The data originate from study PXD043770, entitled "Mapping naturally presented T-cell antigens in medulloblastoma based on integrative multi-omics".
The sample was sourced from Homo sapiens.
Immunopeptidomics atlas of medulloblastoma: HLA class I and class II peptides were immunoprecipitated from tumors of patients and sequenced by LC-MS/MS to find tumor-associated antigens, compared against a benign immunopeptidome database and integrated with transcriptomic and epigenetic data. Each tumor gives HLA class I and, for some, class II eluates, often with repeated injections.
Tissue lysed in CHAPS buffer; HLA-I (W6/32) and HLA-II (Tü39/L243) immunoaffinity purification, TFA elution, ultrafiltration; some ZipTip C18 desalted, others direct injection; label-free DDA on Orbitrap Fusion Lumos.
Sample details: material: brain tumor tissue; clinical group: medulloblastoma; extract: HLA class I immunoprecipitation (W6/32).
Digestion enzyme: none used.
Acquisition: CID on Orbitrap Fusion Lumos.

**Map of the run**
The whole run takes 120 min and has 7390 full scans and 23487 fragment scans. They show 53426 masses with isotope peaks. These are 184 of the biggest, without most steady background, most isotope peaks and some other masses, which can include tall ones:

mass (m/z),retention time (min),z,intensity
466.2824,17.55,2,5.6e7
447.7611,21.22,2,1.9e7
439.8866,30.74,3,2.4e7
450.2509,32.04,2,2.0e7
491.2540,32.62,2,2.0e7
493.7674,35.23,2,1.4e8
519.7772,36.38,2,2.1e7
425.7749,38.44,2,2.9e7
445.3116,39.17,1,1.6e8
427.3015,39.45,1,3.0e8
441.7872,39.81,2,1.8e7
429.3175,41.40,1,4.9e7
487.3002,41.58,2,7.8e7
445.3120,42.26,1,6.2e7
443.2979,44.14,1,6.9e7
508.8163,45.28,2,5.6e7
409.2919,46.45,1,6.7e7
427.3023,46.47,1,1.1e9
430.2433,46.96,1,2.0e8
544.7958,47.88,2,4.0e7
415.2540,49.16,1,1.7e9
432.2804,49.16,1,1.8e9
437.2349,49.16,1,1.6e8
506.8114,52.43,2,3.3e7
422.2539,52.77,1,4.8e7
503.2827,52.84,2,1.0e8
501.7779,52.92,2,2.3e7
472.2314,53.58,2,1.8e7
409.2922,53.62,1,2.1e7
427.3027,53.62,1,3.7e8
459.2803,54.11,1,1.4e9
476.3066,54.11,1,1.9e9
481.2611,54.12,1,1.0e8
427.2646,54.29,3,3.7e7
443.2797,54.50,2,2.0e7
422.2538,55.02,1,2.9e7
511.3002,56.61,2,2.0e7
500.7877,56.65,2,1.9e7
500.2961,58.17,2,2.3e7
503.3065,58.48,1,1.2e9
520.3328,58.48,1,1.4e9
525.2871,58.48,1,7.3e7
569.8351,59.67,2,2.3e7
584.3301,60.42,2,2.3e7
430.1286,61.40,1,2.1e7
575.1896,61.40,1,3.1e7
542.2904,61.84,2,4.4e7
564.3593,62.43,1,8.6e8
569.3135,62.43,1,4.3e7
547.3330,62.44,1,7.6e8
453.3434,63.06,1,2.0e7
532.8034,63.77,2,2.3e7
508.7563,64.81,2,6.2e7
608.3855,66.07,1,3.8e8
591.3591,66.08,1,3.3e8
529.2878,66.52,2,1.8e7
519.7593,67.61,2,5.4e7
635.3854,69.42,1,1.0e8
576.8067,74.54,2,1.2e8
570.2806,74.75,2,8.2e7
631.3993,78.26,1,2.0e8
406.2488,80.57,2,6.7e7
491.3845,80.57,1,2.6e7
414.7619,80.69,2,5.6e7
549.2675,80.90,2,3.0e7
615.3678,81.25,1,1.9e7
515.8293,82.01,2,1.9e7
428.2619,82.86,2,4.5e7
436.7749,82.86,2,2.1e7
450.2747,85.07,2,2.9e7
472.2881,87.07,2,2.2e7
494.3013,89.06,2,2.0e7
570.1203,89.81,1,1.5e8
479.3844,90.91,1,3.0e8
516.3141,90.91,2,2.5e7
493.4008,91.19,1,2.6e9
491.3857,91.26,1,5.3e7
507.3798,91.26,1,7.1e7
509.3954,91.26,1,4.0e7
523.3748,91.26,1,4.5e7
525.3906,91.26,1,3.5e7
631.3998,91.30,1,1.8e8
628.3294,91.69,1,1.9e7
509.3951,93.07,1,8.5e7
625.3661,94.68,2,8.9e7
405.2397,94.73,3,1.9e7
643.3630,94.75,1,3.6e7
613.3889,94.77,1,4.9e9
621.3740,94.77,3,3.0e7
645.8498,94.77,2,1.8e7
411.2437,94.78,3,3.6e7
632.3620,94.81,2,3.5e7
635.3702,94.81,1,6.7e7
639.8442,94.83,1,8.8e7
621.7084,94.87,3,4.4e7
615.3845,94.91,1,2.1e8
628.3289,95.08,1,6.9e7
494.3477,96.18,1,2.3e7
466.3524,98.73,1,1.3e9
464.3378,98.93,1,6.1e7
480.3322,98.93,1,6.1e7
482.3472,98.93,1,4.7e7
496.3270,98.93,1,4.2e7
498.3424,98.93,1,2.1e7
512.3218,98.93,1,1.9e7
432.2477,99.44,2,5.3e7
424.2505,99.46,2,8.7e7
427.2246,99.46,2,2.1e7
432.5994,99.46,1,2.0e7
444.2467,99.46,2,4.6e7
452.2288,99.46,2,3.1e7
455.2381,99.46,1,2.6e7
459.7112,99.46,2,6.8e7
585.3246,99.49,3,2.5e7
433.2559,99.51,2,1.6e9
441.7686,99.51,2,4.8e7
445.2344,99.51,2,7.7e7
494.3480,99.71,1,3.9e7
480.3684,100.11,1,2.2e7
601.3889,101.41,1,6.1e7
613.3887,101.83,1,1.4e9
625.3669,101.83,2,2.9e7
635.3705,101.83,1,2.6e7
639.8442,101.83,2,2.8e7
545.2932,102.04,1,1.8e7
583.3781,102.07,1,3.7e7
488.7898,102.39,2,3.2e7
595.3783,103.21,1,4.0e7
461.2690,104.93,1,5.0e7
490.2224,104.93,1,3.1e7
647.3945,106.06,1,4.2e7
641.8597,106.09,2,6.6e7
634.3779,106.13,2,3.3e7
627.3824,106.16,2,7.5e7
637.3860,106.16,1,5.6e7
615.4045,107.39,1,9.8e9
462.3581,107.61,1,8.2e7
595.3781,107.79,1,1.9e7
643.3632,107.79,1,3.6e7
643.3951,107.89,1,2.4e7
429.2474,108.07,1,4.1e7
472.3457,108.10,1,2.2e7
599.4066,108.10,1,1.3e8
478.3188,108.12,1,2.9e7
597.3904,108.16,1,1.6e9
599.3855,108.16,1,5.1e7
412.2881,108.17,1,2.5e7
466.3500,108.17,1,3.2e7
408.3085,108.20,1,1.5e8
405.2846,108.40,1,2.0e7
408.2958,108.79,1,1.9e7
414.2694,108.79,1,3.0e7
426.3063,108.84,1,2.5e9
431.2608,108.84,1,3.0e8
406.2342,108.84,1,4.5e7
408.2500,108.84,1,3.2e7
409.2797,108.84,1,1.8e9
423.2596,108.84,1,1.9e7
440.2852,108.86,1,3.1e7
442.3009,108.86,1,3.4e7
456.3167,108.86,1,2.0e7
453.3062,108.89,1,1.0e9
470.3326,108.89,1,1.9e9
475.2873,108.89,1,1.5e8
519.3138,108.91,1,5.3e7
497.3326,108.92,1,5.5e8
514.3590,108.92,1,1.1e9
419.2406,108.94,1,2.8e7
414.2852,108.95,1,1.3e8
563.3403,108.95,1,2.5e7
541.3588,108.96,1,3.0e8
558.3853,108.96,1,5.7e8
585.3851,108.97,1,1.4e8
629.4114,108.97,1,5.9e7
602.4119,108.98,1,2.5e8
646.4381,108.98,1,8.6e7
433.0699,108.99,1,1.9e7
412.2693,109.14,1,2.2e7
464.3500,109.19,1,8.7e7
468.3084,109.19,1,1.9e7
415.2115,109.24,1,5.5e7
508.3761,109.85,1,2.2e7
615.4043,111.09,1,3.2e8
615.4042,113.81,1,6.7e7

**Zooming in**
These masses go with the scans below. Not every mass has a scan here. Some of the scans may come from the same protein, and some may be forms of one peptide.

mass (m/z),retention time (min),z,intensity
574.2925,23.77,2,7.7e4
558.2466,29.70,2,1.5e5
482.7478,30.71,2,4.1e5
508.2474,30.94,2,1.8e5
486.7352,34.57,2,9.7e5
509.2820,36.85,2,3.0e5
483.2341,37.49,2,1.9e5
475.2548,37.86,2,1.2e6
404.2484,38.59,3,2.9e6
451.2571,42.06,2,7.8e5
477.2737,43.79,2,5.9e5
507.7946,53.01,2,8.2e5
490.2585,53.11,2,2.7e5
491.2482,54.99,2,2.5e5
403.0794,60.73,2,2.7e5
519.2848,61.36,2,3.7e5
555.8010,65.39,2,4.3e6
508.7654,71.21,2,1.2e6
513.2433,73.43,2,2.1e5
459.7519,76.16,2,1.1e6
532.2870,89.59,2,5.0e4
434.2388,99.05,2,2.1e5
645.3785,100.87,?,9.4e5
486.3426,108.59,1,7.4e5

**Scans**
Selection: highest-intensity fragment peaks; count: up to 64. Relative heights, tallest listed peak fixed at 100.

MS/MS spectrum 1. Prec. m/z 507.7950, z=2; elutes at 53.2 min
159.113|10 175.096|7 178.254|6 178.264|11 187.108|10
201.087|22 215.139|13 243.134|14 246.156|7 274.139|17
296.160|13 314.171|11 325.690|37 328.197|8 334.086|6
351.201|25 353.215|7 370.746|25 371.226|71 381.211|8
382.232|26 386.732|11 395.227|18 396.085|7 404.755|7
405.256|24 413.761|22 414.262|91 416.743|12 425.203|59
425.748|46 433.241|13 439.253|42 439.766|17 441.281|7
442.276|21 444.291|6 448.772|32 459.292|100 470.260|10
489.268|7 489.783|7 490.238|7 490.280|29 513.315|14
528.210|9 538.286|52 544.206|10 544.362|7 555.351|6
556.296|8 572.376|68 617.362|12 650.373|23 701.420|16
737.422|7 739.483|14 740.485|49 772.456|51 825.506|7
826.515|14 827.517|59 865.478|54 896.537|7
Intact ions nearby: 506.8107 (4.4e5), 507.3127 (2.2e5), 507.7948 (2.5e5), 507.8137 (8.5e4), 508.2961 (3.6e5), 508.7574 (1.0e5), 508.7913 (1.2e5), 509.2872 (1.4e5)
Match: EIAEIKAQL [low]
Peak assignments: 215.139 = a2 | 243.134 = b2 | 296.160 = b3-18 | 314.171 = b3 | 328.197 = internal KAQ | 371.226 = internal EIK | 386.732 = y7^2+ | 425.203 = b4-18 | 433.241 = b8-18^2+ | 441.281 = y4-18 | 459.292 = y4 | 538.286 = b5-18 | 555.351 = y5-17 | 556.296 = b5 | 572.376 = y5 | 701.420 = y6 | 737.422 = b7-18 | 772.456 = y7 | 865.478 = b8-18
Likely also present: SVSPVVRVAV, 2+, precursor 506.81. Ions: 187.108 = b2 | 274.139 = b3 | 444.291 = y4 | 470.260 = b5 | 739.483 = y7 | 826.515 = y8

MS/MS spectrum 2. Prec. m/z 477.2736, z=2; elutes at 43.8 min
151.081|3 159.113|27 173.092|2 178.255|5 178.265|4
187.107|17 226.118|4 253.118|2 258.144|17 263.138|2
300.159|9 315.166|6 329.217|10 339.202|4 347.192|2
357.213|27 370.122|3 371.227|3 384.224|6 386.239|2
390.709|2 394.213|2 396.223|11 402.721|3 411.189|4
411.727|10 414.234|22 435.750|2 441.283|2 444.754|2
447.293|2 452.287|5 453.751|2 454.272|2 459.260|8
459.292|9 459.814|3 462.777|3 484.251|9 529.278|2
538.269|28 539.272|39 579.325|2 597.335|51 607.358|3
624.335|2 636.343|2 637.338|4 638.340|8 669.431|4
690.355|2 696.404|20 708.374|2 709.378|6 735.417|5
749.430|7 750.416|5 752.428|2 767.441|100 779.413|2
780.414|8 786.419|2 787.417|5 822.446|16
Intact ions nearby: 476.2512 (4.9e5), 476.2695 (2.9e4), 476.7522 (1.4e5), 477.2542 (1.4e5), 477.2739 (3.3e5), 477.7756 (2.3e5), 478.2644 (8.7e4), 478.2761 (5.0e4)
Match: SVAVIHQSL [high]
Peak assignments: 159.113 = a2 | 187.107 = b2 | 258.144 = b3 | 329.217 = a4 | 339.202 = b4-18 | 347.192 = y3 | 357.213 = b4 | 384.224 = y7^2+ | 402.721 = b8-18^2+ | 411.727 = b8^2+ | 452.287 = b5-18 | 484.251 = y4 | 579.325 = y5-18 | 597.335 = y5 | 607.358 = b6 | 696.404 = y6 | 735.417 = b7 | 749.430 = y7-18 | 750.416 = y7-17 | 767.441 = y7 | 822.446 = b8
Likely also present: ATAAVPKM(ox)F, 2+, precursor 476.25. Ions: 173.092 = b2 | 315.166 = b4 | 414.234 = b5 | 538.269 = y4 | 637.338 = y5 | 708.374 = y6 | 779.413 = y7 | 786.419 = b8

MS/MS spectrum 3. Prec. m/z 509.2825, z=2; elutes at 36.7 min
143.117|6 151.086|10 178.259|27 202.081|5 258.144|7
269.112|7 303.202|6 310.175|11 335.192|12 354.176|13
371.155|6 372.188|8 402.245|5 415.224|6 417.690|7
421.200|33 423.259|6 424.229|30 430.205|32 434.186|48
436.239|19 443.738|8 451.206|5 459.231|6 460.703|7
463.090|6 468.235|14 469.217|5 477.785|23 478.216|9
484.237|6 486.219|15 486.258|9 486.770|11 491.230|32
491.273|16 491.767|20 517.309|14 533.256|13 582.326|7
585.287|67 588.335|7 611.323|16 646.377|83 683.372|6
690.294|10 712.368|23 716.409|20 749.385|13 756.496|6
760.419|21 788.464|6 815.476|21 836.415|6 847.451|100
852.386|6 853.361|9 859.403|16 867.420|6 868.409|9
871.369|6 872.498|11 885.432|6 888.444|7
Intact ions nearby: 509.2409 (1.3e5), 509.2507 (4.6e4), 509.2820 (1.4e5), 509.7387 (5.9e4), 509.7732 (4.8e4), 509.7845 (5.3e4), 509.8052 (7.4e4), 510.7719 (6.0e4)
Match: GISNPITTSK [high]
Peak assignments: 143.117 = a2 | 258.144 = b3 | 335.192 = y3 | 354.176 = b4-18 | 372.188 = b4 | 415.224 = y8-18^2+ | 424.229 = y8^2+ | 436.239 = y4 | 582.326 = b6 | 646.377 = y6 | 683.372 = b7 | 760.419 = y7 | 847.451 = y8
Likely also present: GTM(ox)TGMLYK, 2+, precursor 509.24. Ions: 310.175 = y2 | 423.259 = y3 | 611.323 = y5 | 712.368 = y6 | 859.403 = y7 | 871.369 = b8

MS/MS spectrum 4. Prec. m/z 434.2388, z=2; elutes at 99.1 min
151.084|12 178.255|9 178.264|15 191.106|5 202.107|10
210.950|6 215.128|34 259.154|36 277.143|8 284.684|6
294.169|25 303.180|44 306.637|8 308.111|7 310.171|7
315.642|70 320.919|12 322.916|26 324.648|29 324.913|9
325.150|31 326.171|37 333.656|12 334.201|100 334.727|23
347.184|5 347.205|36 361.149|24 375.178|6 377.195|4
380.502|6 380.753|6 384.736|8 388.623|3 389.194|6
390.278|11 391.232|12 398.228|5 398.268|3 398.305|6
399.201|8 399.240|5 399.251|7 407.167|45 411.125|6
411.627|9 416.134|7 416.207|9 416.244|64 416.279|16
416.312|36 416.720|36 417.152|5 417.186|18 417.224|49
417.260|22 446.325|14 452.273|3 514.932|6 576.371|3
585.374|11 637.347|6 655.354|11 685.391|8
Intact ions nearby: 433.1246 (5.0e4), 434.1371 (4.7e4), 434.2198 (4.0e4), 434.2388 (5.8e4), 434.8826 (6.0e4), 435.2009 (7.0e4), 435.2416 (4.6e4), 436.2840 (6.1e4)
Match: unassigned

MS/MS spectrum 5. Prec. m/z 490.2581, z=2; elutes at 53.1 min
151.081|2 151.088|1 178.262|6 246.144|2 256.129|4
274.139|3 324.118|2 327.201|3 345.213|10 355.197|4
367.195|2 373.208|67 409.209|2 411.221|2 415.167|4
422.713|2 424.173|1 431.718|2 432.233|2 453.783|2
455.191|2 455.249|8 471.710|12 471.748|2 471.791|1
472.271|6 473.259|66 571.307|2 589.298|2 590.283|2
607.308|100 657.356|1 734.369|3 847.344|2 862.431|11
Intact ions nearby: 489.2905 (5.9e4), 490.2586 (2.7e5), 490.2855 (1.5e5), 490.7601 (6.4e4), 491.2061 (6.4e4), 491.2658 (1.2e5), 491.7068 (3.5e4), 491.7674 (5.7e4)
Match: TTAVPTYQV [high]
Peak assignments: 246.144 = y2 | 256.129 = b3-18 | 274.139 = b3 | 345.213 = a4 | 355.197 = b4-18 | 373.208 = b4 | 409.209 = y3 | 571.307 = b6 | 589.298 = y5-18 | 590.283 = y5-17 | 607.308 = y5 | 734.369 = b7 | 862.431 = b8

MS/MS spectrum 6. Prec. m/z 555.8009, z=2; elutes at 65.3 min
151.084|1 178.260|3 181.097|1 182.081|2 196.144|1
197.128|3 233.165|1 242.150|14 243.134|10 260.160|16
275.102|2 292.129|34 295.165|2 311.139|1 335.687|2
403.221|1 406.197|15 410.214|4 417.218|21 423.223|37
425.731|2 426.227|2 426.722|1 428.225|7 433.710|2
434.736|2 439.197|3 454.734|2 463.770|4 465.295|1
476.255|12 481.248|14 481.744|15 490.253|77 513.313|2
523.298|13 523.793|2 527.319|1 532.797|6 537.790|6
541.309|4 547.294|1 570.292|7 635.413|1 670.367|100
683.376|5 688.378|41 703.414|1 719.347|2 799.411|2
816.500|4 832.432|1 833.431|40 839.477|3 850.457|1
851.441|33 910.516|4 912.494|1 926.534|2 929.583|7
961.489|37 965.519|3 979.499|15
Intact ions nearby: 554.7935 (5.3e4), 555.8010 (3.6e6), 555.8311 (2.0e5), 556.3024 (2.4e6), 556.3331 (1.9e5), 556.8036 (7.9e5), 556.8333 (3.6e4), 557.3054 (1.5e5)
Match: EAARLFYQI [high]
Peak assignments: 242.150 = y2-18 | 243.134 = y2-17 | 260.160 = y2 | 292.129 = internal YQ | 311.139 = internal FY | 335.687 = b6-18^2+ | 406.197 = y3-17 | 410.214 = b4-18 | 417.218 = b7-18^2+ | 423.223 = y3 | 426.227 = b7^2+ | 428.225 = b4 | 439.197 = internal FYQ | 481.248 = b8-18^2+ | 481.744 = b8-17^2+ | 490.253 = b8^2+ | 513.313 = a5 | 523.298 = b5-18 | 541.309 = b5 | 570.292 = y4 | 670.367 = b6-18 | 683.376 = y5 | 688.378 = b6 | 833.431 = b7-18 | 839.477 = y6 | 851.441 = b7 | 910.516 = y7 | 961.489 = b8-18 | 979.499 = b8

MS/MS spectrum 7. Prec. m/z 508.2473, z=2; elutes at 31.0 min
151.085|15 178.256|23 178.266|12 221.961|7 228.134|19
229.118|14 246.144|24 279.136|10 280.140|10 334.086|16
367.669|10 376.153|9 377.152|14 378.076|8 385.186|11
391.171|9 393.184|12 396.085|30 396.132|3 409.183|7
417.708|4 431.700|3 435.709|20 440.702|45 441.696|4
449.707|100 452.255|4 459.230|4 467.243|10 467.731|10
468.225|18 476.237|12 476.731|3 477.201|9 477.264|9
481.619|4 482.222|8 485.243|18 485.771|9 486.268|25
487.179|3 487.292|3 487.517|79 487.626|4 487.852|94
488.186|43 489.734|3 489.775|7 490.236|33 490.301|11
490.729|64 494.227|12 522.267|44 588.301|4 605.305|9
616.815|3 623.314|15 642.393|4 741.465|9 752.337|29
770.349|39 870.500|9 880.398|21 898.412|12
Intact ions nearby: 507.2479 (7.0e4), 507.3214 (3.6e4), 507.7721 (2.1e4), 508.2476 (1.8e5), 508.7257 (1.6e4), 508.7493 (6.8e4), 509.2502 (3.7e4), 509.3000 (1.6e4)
Match: EAHAITM(ox)QV [high]
Peak assignments: 228.134 = y2-18 | 229.118 = y2-17 | 246.144 = y2 | 280.140 = internal AHA | 376.153 = y3-17 | 391.171 = b4-18 | 393.184 = y3 | 409.183 = b4 | 440.702 = b8-18^2+ | 449.707 = b8^2+ | 477.201 = y4-17 | 490.236 = internal ITM(ox)Q | 494.227 = y4 | 522.267 = b5 | 605.305 = b6-18 | 623.314 = b6 | 752.337 = b7-18 | 770.349 = b7 | 880.398 = b8-18 | 898.412 = b8

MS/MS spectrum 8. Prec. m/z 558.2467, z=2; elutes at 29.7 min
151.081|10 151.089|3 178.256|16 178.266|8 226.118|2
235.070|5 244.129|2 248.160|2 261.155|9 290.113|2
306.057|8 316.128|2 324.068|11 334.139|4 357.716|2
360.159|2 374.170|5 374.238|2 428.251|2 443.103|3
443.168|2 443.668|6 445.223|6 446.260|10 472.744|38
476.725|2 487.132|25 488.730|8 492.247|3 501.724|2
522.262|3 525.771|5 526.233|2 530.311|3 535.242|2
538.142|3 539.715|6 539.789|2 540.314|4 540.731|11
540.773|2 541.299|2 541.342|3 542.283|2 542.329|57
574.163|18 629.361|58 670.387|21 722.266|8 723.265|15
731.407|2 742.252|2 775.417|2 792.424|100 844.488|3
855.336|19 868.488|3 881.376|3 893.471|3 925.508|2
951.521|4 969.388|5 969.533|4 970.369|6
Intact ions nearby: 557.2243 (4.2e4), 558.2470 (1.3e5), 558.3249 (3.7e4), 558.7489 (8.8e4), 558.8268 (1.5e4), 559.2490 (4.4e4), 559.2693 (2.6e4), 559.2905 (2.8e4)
Match: no confident match

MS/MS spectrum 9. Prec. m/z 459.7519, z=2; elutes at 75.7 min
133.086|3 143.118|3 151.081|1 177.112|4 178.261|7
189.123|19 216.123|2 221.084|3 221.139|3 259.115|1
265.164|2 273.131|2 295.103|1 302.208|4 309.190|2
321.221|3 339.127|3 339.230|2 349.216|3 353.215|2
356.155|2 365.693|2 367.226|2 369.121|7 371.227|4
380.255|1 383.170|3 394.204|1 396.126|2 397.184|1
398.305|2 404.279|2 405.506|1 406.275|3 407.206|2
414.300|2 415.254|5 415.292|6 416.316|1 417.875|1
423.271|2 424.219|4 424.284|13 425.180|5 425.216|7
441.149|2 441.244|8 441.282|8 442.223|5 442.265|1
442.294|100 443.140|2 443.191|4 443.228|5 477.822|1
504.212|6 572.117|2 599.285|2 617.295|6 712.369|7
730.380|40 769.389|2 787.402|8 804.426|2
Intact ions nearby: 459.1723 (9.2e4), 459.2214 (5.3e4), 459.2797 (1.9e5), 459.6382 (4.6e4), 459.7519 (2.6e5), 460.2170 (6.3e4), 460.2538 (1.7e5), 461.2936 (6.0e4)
Match: MDKELLGI [low]; else IGDM(ox)AILGI [very low]; else EVAGM(ox)LIGL [very low]
More than one peptide fits the precursor and some of the fragments.
Peak assignments (first sequence): 189.123 = y2 | 302.208 = y3 | 353.215 = internal KEL-18 | 365.693 = b6^2+ | 371.227 = internal KEL | 394.204 = b7^2+ | 415.292 = y4 | 504.212 = b4 | 599.285 = b5-18 | 617.295 = b5 | 712.369 = b6-18 | 730.380 = b6 | 769.389 = b7-18 | 787.402 = b7

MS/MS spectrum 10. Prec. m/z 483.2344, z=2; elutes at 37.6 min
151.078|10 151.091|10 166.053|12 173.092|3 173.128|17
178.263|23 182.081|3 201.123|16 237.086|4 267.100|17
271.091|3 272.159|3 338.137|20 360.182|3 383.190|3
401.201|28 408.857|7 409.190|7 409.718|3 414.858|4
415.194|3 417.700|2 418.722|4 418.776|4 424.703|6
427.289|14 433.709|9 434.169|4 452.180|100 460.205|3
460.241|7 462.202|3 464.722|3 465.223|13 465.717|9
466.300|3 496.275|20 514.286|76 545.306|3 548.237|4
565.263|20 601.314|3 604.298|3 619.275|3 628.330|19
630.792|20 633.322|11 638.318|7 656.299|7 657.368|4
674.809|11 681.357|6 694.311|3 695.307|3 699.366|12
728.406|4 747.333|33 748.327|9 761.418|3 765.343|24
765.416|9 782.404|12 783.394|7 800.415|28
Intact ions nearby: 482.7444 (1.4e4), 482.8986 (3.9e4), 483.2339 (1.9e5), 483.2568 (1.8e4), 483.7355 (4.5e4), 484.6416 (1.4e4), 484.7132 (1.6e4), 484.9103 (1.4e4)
Match: TVAEINATM(ox) [high]
Peak assignments: 166.053 = y1 | 173.092 = internal AT | 173.128 = a2 | 201.123 = b2 | 267.100 = y2 | 272.159 = b3 | 338.137 = y3 | 383.190 = b4-18 | 401.201 = b4 | 434.169 = y4-18 | 452.180 = y4 | 496.275 = b5-18 | 514.286 = b5 | 548.237 = y5-17 | 565.263 = y5 | 628.330 = b6 | 681.357 = b7-18 | 694.311 = y6 | 699.366 = b7 | 747.333 = y7-18 | 765.343 = y7 | 782.404 = b8-18 | 783.394 = b8-17 | 800.415 = b8

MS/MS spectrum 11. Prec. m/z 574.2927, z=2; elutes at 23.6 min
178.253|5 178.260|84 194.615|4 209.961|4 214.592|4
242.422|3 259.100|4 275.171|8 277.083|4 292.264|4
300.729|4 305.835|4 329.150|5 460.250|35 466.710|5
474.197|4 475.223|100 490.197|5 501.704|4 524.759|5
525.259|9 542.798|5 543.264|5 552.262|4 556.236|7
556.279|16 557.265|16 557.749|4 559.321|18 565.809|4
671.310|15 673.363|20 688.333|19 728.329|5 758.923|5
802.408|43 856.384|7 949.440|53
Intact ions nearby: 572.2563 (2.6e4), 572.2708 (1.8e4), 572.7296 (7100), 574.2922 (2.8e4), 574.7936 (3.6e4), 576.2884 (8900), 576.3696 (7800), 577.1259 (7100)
Match: VVM(ox)ENVGQQK [high]
Peak assignments: 275.171 = y2 | 277.083 = internal M(ox)E | 460.250 = y4 | 466.710 = y8-17^2+ | 475.223 = b4 | 490.197 = internal VM(ox)EN | 524.759 = y9^2+ | 559.321 = y5 | 671.310 = b6-17 | 673.363 = y6 | 688.333 = b6 | 728.329 = b7-17 | 802.408 = y7 | 856.384 = b8-17 | 949.440 = y8

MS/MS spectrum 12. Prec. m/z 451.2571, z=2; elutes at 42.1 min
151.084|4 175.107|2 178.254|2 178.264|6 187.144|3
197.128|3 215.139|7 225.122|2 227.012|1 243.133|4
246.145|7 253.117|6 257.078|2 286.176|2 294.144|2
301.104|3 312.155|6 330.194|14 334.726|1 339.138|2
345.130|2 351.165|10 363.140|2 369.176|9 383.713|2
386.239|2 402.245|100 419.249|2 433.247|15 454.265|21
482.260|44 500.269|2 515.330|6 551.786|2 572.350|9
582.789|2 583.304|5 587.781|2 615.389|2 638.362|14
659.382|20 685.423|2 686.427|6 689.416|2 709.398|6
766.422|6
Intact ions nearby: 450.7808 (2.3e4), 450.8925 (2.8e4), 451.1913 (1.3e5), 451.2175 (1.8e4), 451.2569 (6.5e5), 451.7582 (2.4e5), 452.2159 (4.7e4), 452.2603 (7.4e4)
Match: ELSGIRAGV [high]
Peak assignments: 175.107 = y2 | 215.139 = a2 | 225.122 = b2-18 | 243.133 = b2 | 246.145 = y3 | 312.155 = b3-18 | 330.194 = y7^2+ | 369.176 = b4-18 | 383.713 = b8-18^2+ | 402.245 = y4 | 482.260 = b5-18 | 500.269 = b5 | 515.330 = y5 | 572.350 = y6 | 638.362 = b6-18 | 659.382 = y7 | 709.398 = b7-18 | 766.422 = b8-18

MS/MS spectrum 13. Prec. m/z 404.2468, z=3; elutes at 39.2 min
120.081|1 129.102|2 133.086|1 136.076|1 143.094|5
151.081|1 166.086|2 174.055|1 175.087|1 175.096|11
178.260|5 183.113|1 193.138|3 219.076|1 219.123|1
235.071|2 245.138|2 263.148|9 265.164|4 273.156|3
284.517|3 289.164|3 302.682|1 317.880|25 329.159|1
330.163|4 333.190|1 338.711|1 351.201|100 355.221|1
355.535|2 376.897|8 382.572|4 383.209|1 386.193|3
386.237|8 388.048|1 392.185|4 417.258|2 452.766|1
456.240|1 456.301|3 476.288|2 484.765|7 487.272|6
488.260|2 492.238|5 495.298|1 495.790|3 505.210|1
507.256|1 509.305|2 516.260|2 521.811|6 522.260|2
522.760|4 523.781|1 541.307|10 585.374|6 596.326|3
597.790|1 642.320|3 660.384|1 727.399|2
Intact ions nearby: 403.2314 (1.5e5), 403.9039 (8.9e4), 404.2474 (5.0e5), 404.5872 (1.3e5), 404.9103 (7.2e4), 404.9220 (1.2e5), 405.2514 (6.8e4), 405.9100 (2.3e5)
Match: unknown

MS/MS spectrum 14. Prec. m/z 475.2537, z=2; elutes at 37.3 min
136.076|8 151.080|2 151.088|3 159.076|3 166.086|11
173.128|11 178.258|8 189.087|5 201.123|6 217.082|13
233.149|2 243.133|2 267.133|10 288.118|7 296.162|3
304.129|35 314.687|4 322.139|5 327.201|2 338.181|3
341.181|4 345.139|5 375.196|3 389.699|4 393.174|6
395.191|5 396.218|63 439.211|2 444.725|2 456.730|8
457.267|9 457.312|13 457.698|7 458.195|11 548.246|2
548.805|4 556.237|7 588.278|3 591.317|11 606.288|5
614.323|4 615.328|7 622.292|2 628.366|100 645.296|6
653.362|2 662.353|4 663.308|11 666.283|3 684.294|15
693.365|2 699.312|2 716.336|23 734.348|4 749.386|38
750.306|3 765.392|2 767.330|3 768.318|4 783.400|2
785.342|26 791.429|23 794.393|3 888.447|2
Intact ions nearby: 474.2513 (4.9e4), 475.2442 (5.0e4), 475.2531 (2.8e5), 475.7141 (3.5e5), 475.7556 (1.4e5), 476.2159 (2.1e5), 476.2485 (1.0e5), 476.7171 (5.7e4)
Match: ASYPEALAK [fairly high]
Peak assignments: 136.076 = immonium Y | 159.076 = b2 | 201.123 = y2-17 | 304.129 = b3-18 | 314.687 = y6^2+ | 322.139 = b3 | 396.218 = y7^2+ | 628.366 = y6 | 791.429 = y7
Likely also present: SEAGPNQTF, 2+, precursor 475.71. Ions: 166.086 = y1 | 217.082 = b2 | 267.133 = y2 | 288.118 = b3 | 345.139 = b4 | 395.191 = y3 | 556.237 = b6 | 606.288 = y5 | 663.308 = y6 | 684.294 = b7 | 734.348 = y7 | 785.342 = b8

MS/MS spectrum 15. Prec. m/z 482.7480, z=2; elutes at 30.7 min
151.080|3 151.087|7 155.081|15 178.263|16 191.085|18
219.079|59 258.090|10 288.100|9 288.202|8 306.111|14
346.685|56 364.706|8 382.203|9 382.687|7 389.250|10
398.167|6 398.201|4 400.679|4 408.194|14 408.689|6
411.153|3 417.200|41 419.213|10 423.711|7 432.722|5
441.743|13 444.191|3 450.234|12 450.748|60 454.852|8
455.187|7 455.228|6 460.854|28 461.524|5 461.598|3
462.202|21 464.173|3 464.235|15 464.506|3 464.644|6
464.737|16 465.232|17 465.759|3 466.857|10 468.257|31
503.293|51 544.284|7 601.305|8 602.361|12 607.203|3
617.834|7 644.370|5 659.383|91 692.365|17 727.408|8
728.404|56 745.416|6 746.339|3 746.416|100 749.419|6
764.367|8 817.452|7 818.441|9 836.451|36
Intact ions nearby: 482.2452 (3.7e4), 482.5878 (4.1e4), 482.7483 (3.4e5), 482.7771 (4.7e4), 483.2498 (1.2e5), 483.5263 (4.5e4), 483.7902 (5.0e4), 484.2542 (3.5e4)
Match: M(ox)ASGVNTRI [high]
Peak assignments: 155.081 = b2-64 | 191.085 = a2 | 219.079 = b2 | 288.100 = b3-18 | 288.202 = y2 | 306.111 = b3 | 364.706 = y7-18^2+ | 389.250 = y3 | 398.201 = b5-64 | 408.194 = b8-18^2+ | 408.689 = b8-17^2+ | 417.200 = b8^2+ | 444.191 = b5-18 | 450.748 = parent-64^2+ | 462.202 = b5 | 503.293 = y4 | 602.361 = y5 | 659.383 = y6 | 728.404 = y7-18 | 746.416 = y7 | 817.452 = y8

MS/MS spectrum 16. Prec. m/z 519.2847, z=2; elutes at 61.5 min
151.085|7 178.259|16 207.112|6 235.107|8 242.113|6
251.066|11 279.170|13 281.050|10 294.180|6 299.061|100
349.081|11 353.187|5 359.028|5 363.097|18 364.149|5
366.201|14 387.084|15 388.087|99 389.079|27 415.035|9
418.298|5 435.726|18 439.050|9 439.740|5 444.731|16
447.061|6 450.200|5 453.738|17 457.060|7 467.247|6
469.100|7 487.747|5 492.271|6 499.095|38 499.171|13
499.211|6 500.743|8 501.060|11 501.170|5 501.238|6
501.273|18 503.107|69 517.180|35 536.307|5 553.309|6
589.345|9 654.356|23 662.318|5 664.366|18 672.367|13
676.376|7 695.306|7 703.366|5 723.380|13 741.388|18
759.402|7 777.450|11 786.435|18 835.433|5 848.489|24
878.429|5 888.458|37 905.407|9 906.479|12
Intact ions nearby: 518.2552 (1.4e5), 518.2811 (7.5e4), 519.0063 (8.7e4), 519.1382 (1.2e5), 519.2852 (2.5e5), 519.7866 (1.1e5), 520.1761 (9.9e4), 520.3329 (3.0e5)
Match: ETARLTSFI [high]
Peak assignments: 279.170 = y2 | 366.201 = y3 | 444.731 = b8-18^2+ | 453.738 = b8^2+ | 467.247 = y4 | 553.309 = b5-18 | 654.356 = b6-18 | 672.367 = b6 | 741.388 = b7-18 | 759.402 = b7 | 888.458 = b8-18 | 906.479 = b8

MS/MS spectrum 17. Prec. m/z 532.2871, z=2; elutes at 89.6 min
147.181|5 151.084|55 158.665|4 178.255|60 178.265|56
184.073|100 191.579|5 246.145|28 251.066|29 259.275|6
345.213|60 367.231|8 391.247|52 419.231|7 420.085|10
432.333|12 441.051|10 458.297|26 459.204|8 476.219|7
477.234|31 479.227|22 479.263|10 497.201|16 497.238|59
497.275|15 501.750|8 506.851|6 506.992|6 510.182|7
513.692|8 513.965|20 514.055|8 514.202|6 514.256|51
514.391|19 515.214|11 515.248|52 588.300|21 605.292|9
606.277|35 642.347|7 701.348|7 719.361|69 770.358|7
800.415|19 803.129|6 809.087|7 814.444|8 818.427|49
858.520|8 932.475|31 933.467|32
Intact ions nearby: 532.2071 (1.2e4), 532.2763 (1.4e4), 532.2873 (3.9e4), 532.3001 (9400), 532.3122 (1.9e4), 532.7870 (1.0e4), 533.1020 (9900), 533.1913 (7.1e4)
Match: ITFDEIVNI [medium]; else SEIFEIVVQ [very low]; else LFETDIVNI [very low]
More than one peptide fits the precursor and some of the fragments.
Peak assignments (first sequence): 246.145 = y2 | 345.213 = y3 | 458.297 = y4 | 477.234 = b4 | 606.277 = b5 | 701.348 = b6-18 | 719.361 = b6 | 800.415 = b7-18 | 818.427 = b7 | 932.475 = b8

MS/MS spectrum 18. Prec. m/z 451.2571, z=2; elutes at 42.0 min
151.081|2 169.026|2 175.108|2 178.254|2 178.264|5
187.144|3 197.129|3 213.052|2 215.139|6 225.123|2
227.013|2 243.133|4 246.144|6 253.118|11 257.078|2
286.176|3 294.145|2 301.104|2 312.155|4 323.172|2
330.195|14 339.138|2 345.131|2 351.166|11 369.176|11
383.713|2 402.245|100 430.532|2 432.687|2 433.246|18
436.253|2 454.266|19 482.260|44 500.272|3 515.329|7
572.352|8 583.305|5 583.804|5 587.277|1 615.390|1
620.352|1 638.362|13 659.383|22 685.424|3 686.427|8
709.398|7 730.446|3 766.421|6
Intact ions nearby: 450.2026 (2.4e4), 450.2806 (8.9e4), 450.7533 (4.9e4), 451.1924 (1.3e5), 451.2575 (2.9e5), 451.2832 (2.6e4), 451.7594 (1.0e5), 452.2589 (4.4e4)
The same precursor as scan 12 and at about the same time. Recurring here: scan 12's b5, y2, y3, y4, y5, y6, y7 and y7^2+.
Match: ELSGIRAGV [high]
Peak assignments: 175.108 = y2 | 215.139 = a2 | 225.123 = b2-18 | 243.133 = b2 | 246.144 = y3 | 312.155 = b3-18 | 330.195 = y7^2+ | 369.176 = b4-18 | 383.713 = b8-18^2+ | 402.245 = y4 | 482.260 = b5-18 | 500.272 = b5 | 515.329 = y5 | 572.352 = y6 | 638.362 = b6-18 | 659.383 = y7 | 709.398 = b7-18 | 766.421 = b8-18

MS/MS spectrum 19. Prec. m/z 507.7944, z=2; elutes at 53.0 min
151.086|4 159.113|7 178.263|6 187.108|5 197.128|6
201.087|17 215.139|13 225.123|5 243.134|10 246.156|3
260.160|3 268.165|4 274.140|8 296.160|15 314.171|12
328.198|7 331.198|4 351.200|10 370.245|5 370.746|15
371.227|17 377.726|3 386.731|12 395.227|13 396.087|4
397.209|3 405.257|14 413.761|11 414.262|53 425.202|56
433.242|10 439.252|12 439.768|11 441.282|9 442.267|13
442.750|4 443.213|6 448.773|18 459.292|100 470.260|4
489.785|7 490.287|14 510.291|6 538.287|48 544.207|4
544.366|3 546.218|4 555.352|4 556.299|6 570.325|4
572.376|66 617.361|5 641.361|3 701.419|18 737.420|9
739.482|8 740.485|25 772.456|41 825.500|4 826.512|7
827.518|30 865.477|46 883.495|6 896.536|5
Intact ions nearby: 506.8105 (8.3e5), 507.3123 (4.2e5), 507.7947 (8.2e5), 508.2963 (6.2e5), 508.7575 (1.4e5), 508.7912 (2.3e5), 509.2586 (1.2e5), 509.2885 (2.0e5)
Match: EIAEIKAQL [fairly high]
Peak assignments: 201.087 = internal AE | 215.139 = a2 | 225.123 = b2-18 | 243.134 = b2 | 260.160 = y2 | 296.160 = b3-18 | 314.171 = b3 | 328.198 = internal KAQ | 331.198 = y3 | 371.227 = internal EIK | 377.726 = y7-18^2+ | 386.731 = y7^2+ | 425.202 = b4-18 | 433.242 = b8-18^2+ | 441.282 = y4-18 | 442.267 = y4-17 | 443.213 = b4 | 459.292 = y4 | 538.287 = b5-18 | 555.352 = y5-17 | 556.299 = b5 | 572.376 = y5 | 701.419 = y6 | 737.420 = b7-18 | 772.456 = y7 | 865.477 = b8-18 | 883.495 = b8
Likely also present: SVSPVVRVAV, 2+, precursor 506.81. Ions: 187.108 = b2 | 274.140 = b3 | 470.260 = b5 | 739.482 = y7 | 826.512 = y8

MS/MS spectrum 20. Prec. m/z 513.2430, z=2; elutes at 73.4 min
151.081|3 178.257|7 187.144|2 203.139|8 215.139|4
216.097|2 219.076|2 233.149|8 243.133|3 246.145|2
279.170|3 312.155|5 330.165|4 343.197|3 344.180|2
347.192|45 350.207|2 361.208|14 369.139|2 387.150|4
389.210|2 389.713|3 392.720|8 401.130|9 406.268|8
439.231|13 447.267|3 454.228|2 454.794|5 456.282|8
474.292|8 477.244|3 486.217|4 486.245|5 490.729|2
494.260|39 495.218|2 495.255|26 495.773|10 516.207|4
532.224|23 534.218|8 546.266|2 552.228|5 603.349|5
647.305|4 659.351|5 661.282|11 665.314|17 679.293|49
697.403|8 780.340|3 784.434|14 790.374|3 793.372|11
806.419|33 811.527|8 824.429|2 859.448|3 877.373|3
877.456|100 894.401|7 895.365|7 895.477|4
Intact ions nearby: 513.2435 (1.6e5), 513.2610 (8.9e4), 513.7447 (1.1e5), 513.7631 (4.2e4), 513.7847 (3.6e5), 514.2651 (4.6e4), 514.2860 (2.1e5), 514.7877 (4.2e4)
Match: ESSDLFTNL [high]
Peak assignments: 246.145 = y2 | 330.165 = y3-17 | 347.192 = y3 | 401.130 = b4-18 | 494.260 = y4 | 532.224 = b5 | 661.282 = b6-18 | 679.293 = b6 | 780.340 = b7
Likely also present: ELSPHIFAL, 2+, precursor 513.78. Ions: 203.139 = y2 | 243.133 = b2 | 350.207 = y3 | 697.403 = y6 | 784.434 = y7 | 824.429 = b7

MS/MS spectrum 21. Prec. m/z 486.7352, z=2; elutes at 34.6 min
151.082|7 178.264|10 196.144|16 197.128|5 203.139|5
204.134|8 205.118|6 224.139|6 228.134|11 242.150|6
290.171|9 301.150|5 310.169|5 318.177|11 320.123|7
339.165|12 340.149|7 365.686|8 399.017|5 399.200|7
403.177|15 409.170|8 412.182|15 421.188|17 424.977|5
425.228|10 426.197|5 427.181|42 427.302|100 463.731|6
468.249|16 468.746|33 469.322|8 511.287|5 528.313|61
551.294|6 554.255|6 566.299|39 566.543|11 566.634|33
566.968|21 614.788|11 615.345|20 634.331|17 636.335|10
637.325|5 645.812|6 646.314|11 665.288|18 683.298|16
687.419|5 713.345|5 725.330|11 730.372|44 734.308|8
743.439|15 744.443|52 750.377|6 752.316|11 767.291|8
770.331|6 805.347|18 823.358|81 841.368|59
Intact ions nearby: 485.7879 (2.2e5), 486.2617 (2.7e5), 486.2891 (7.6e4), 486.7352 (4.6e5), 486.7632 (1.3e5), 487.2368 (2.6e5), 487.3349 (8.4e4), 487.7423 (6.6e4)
Match: ESSHIESAI [fairly high]
Peak assignments: 203.139 = y2 | 290.171 = y3 | 412.182 = b8-18^2+ | 421.188 = b8^2+ | 554.255 = b5 | 665.288 = b6-18 | 683.298 = b6 | 752.316 = b7-18 | 770.331 = b7 | 823.358 = b8-18 | 841.368 = b8

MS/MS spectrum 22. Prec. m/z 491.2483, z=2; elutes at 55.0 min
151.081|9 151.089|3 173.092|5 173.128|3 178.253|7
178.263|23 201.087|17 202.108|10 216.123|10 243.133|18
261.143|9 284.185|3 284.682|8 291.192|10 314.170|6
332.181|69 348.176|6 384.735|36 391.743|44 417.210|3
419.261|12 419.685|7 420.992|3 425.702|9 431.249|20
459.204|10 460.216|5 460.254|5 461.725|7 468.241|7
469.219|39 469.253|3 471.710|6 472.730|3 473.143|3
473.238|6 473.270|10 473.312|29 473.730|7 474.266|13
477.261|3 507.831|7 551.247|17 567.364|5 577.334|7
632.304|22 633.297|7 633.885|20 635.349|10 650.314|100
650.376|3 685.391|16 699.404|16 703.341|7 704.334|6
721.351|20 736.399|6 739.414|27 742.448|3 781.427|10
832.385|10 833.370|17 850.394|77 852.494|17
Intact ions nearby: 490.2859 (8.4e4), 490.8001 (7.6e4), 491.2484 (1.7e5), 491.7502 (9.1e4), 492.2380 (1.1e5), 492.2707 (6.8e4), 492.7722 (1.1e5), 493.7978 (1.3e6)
Match: FTSNTVAEI [high]
Peak assignments: 173.092 = internal AE-28 | 201.087 = internal AE | 243.133 = y2-18 | 261.143 = y2 | 314.170 = y3-18 | 332.181 = y3 | 431.249 = y4 | 551.247 = b5 | 632.304 = b6-18 | 650.314 = b6 | 703.341 = b7-18 | 721.351 = b7 | 832.385 = b8-18 | 833.370 = b8-17 | 850.394 = b8

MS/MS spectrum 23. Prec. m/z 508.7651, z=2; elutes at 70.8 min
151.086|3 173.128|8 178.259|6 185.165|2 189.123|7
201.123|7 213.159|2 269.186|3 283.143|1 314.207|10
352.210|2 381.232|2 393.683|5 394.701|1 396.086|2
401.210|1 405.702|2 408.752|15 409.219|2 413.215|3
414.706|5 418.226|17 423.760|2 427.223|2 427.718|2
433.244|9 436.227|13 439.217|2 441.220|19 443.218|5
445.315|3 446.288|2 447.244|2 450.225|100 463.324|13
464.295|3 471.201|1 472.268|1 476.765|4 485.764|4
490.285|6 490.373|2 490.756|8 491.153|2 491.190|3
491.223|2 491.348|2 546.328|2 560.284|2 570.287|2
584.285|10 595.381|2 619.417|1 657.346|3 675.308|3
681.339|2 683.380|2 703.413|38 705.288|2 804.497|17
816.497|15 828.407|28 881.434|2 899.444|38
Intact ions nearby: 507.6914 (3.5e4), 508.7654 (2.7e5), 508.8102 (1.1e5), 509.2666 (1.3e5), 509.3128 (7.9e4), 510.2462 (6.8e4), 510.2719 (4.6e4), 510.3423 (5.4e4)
Match: M(ox)SVHLPFAV [high]
Peak assignments: 189.123 = y2 | 405.702 = b7-18^2+ | 414.706 = b7^2+ | 433.244 = y4 | 441.220 = b8-18^2+ | 450.225 = b8^2+ | 471.201 = b4 | 476.765 = parent-64^2+ | 546.328 = y5 | 584.285 = b5 | 681.339 = b6 | 828.407 = b7 | 881.434 = b8-18 | 899.444 = b8
Likely also present: SILPAIFQK, 2+, precursor 508.81. Ions: 201.123 = b2 | 314.207 = b3 | 595.381 = b6 | 703.413 = y6 | 816.497 = y7

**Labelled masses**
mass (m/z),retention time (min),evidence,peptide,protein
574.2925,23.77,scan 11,VVM(ox)ENVGQQK,RECQL
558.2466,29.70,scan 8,unassigned,-
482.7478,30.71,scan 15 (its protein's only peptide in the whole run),M(ox)ASGVNTRI,ATP6V0A1 (rests on one peptide)
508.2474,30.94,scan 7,EAHAITM(ox)QV,RECQL
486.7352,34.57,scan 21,ESSHIESAI,DUSP6
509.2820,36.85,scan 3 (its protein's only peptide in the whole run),GISNPITTSK,SERTAD4 (rests on one peptide)
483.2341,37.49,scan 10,TVAEINATM(ox),SEPTIN11
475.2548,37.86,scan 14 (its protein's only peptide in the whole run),ASYPEALAK,TIGD1 (rests on one peptide)
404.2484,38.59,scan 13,unassigned,-
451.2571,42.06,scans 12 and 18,ELSGIRAGV,UTP3
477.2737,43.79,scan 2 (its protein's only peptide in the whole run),SVAVIHQSL,CNPPD1 (rests on one peptide)
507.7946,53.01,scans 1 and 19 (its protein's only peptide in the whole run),EIAEIKAQL,MOV10 (rests on one peptide)
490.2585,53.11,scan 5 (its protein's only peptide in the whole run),TTAVPTYQV,PUS7 (rests on one peptide)
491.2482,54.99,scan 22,FTSNTVAEI,CLEC10A
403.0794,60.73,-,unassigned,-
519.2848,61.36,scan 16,ETARLTSFI,CCT2
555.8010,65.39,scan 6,EAARLFYQI,TRIB2
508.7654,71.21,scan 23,M(ox)SVHLPFAV,SEPTIN11
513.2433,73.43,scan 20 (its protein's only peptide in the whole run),ESSDLFTNL,ZNF330 (rests on one peptide)
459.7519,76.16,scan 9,MDKELLGI (uncertain),-
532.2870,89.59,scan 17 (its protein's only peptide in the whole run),ITFDEIVNI (uncertain),"RPL12, if the peptide is right (rests on one peptide)"
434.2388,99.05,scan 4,unassigned,-
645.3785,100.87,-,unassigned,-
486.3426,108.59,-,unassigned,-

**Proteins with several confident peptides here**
- Scans 7 and 11: 2 peptides of ATP-dependent DNA helicase Q1 (RECQL, P46063). These scans cover residues 430-439 and 582-590 of its 649 residues.
- Scans 10 and 23: 2 peptides of Septin-11 (SEPTIN11, Q9NVA2). These scans cover residues 220-236 of its 429 residues.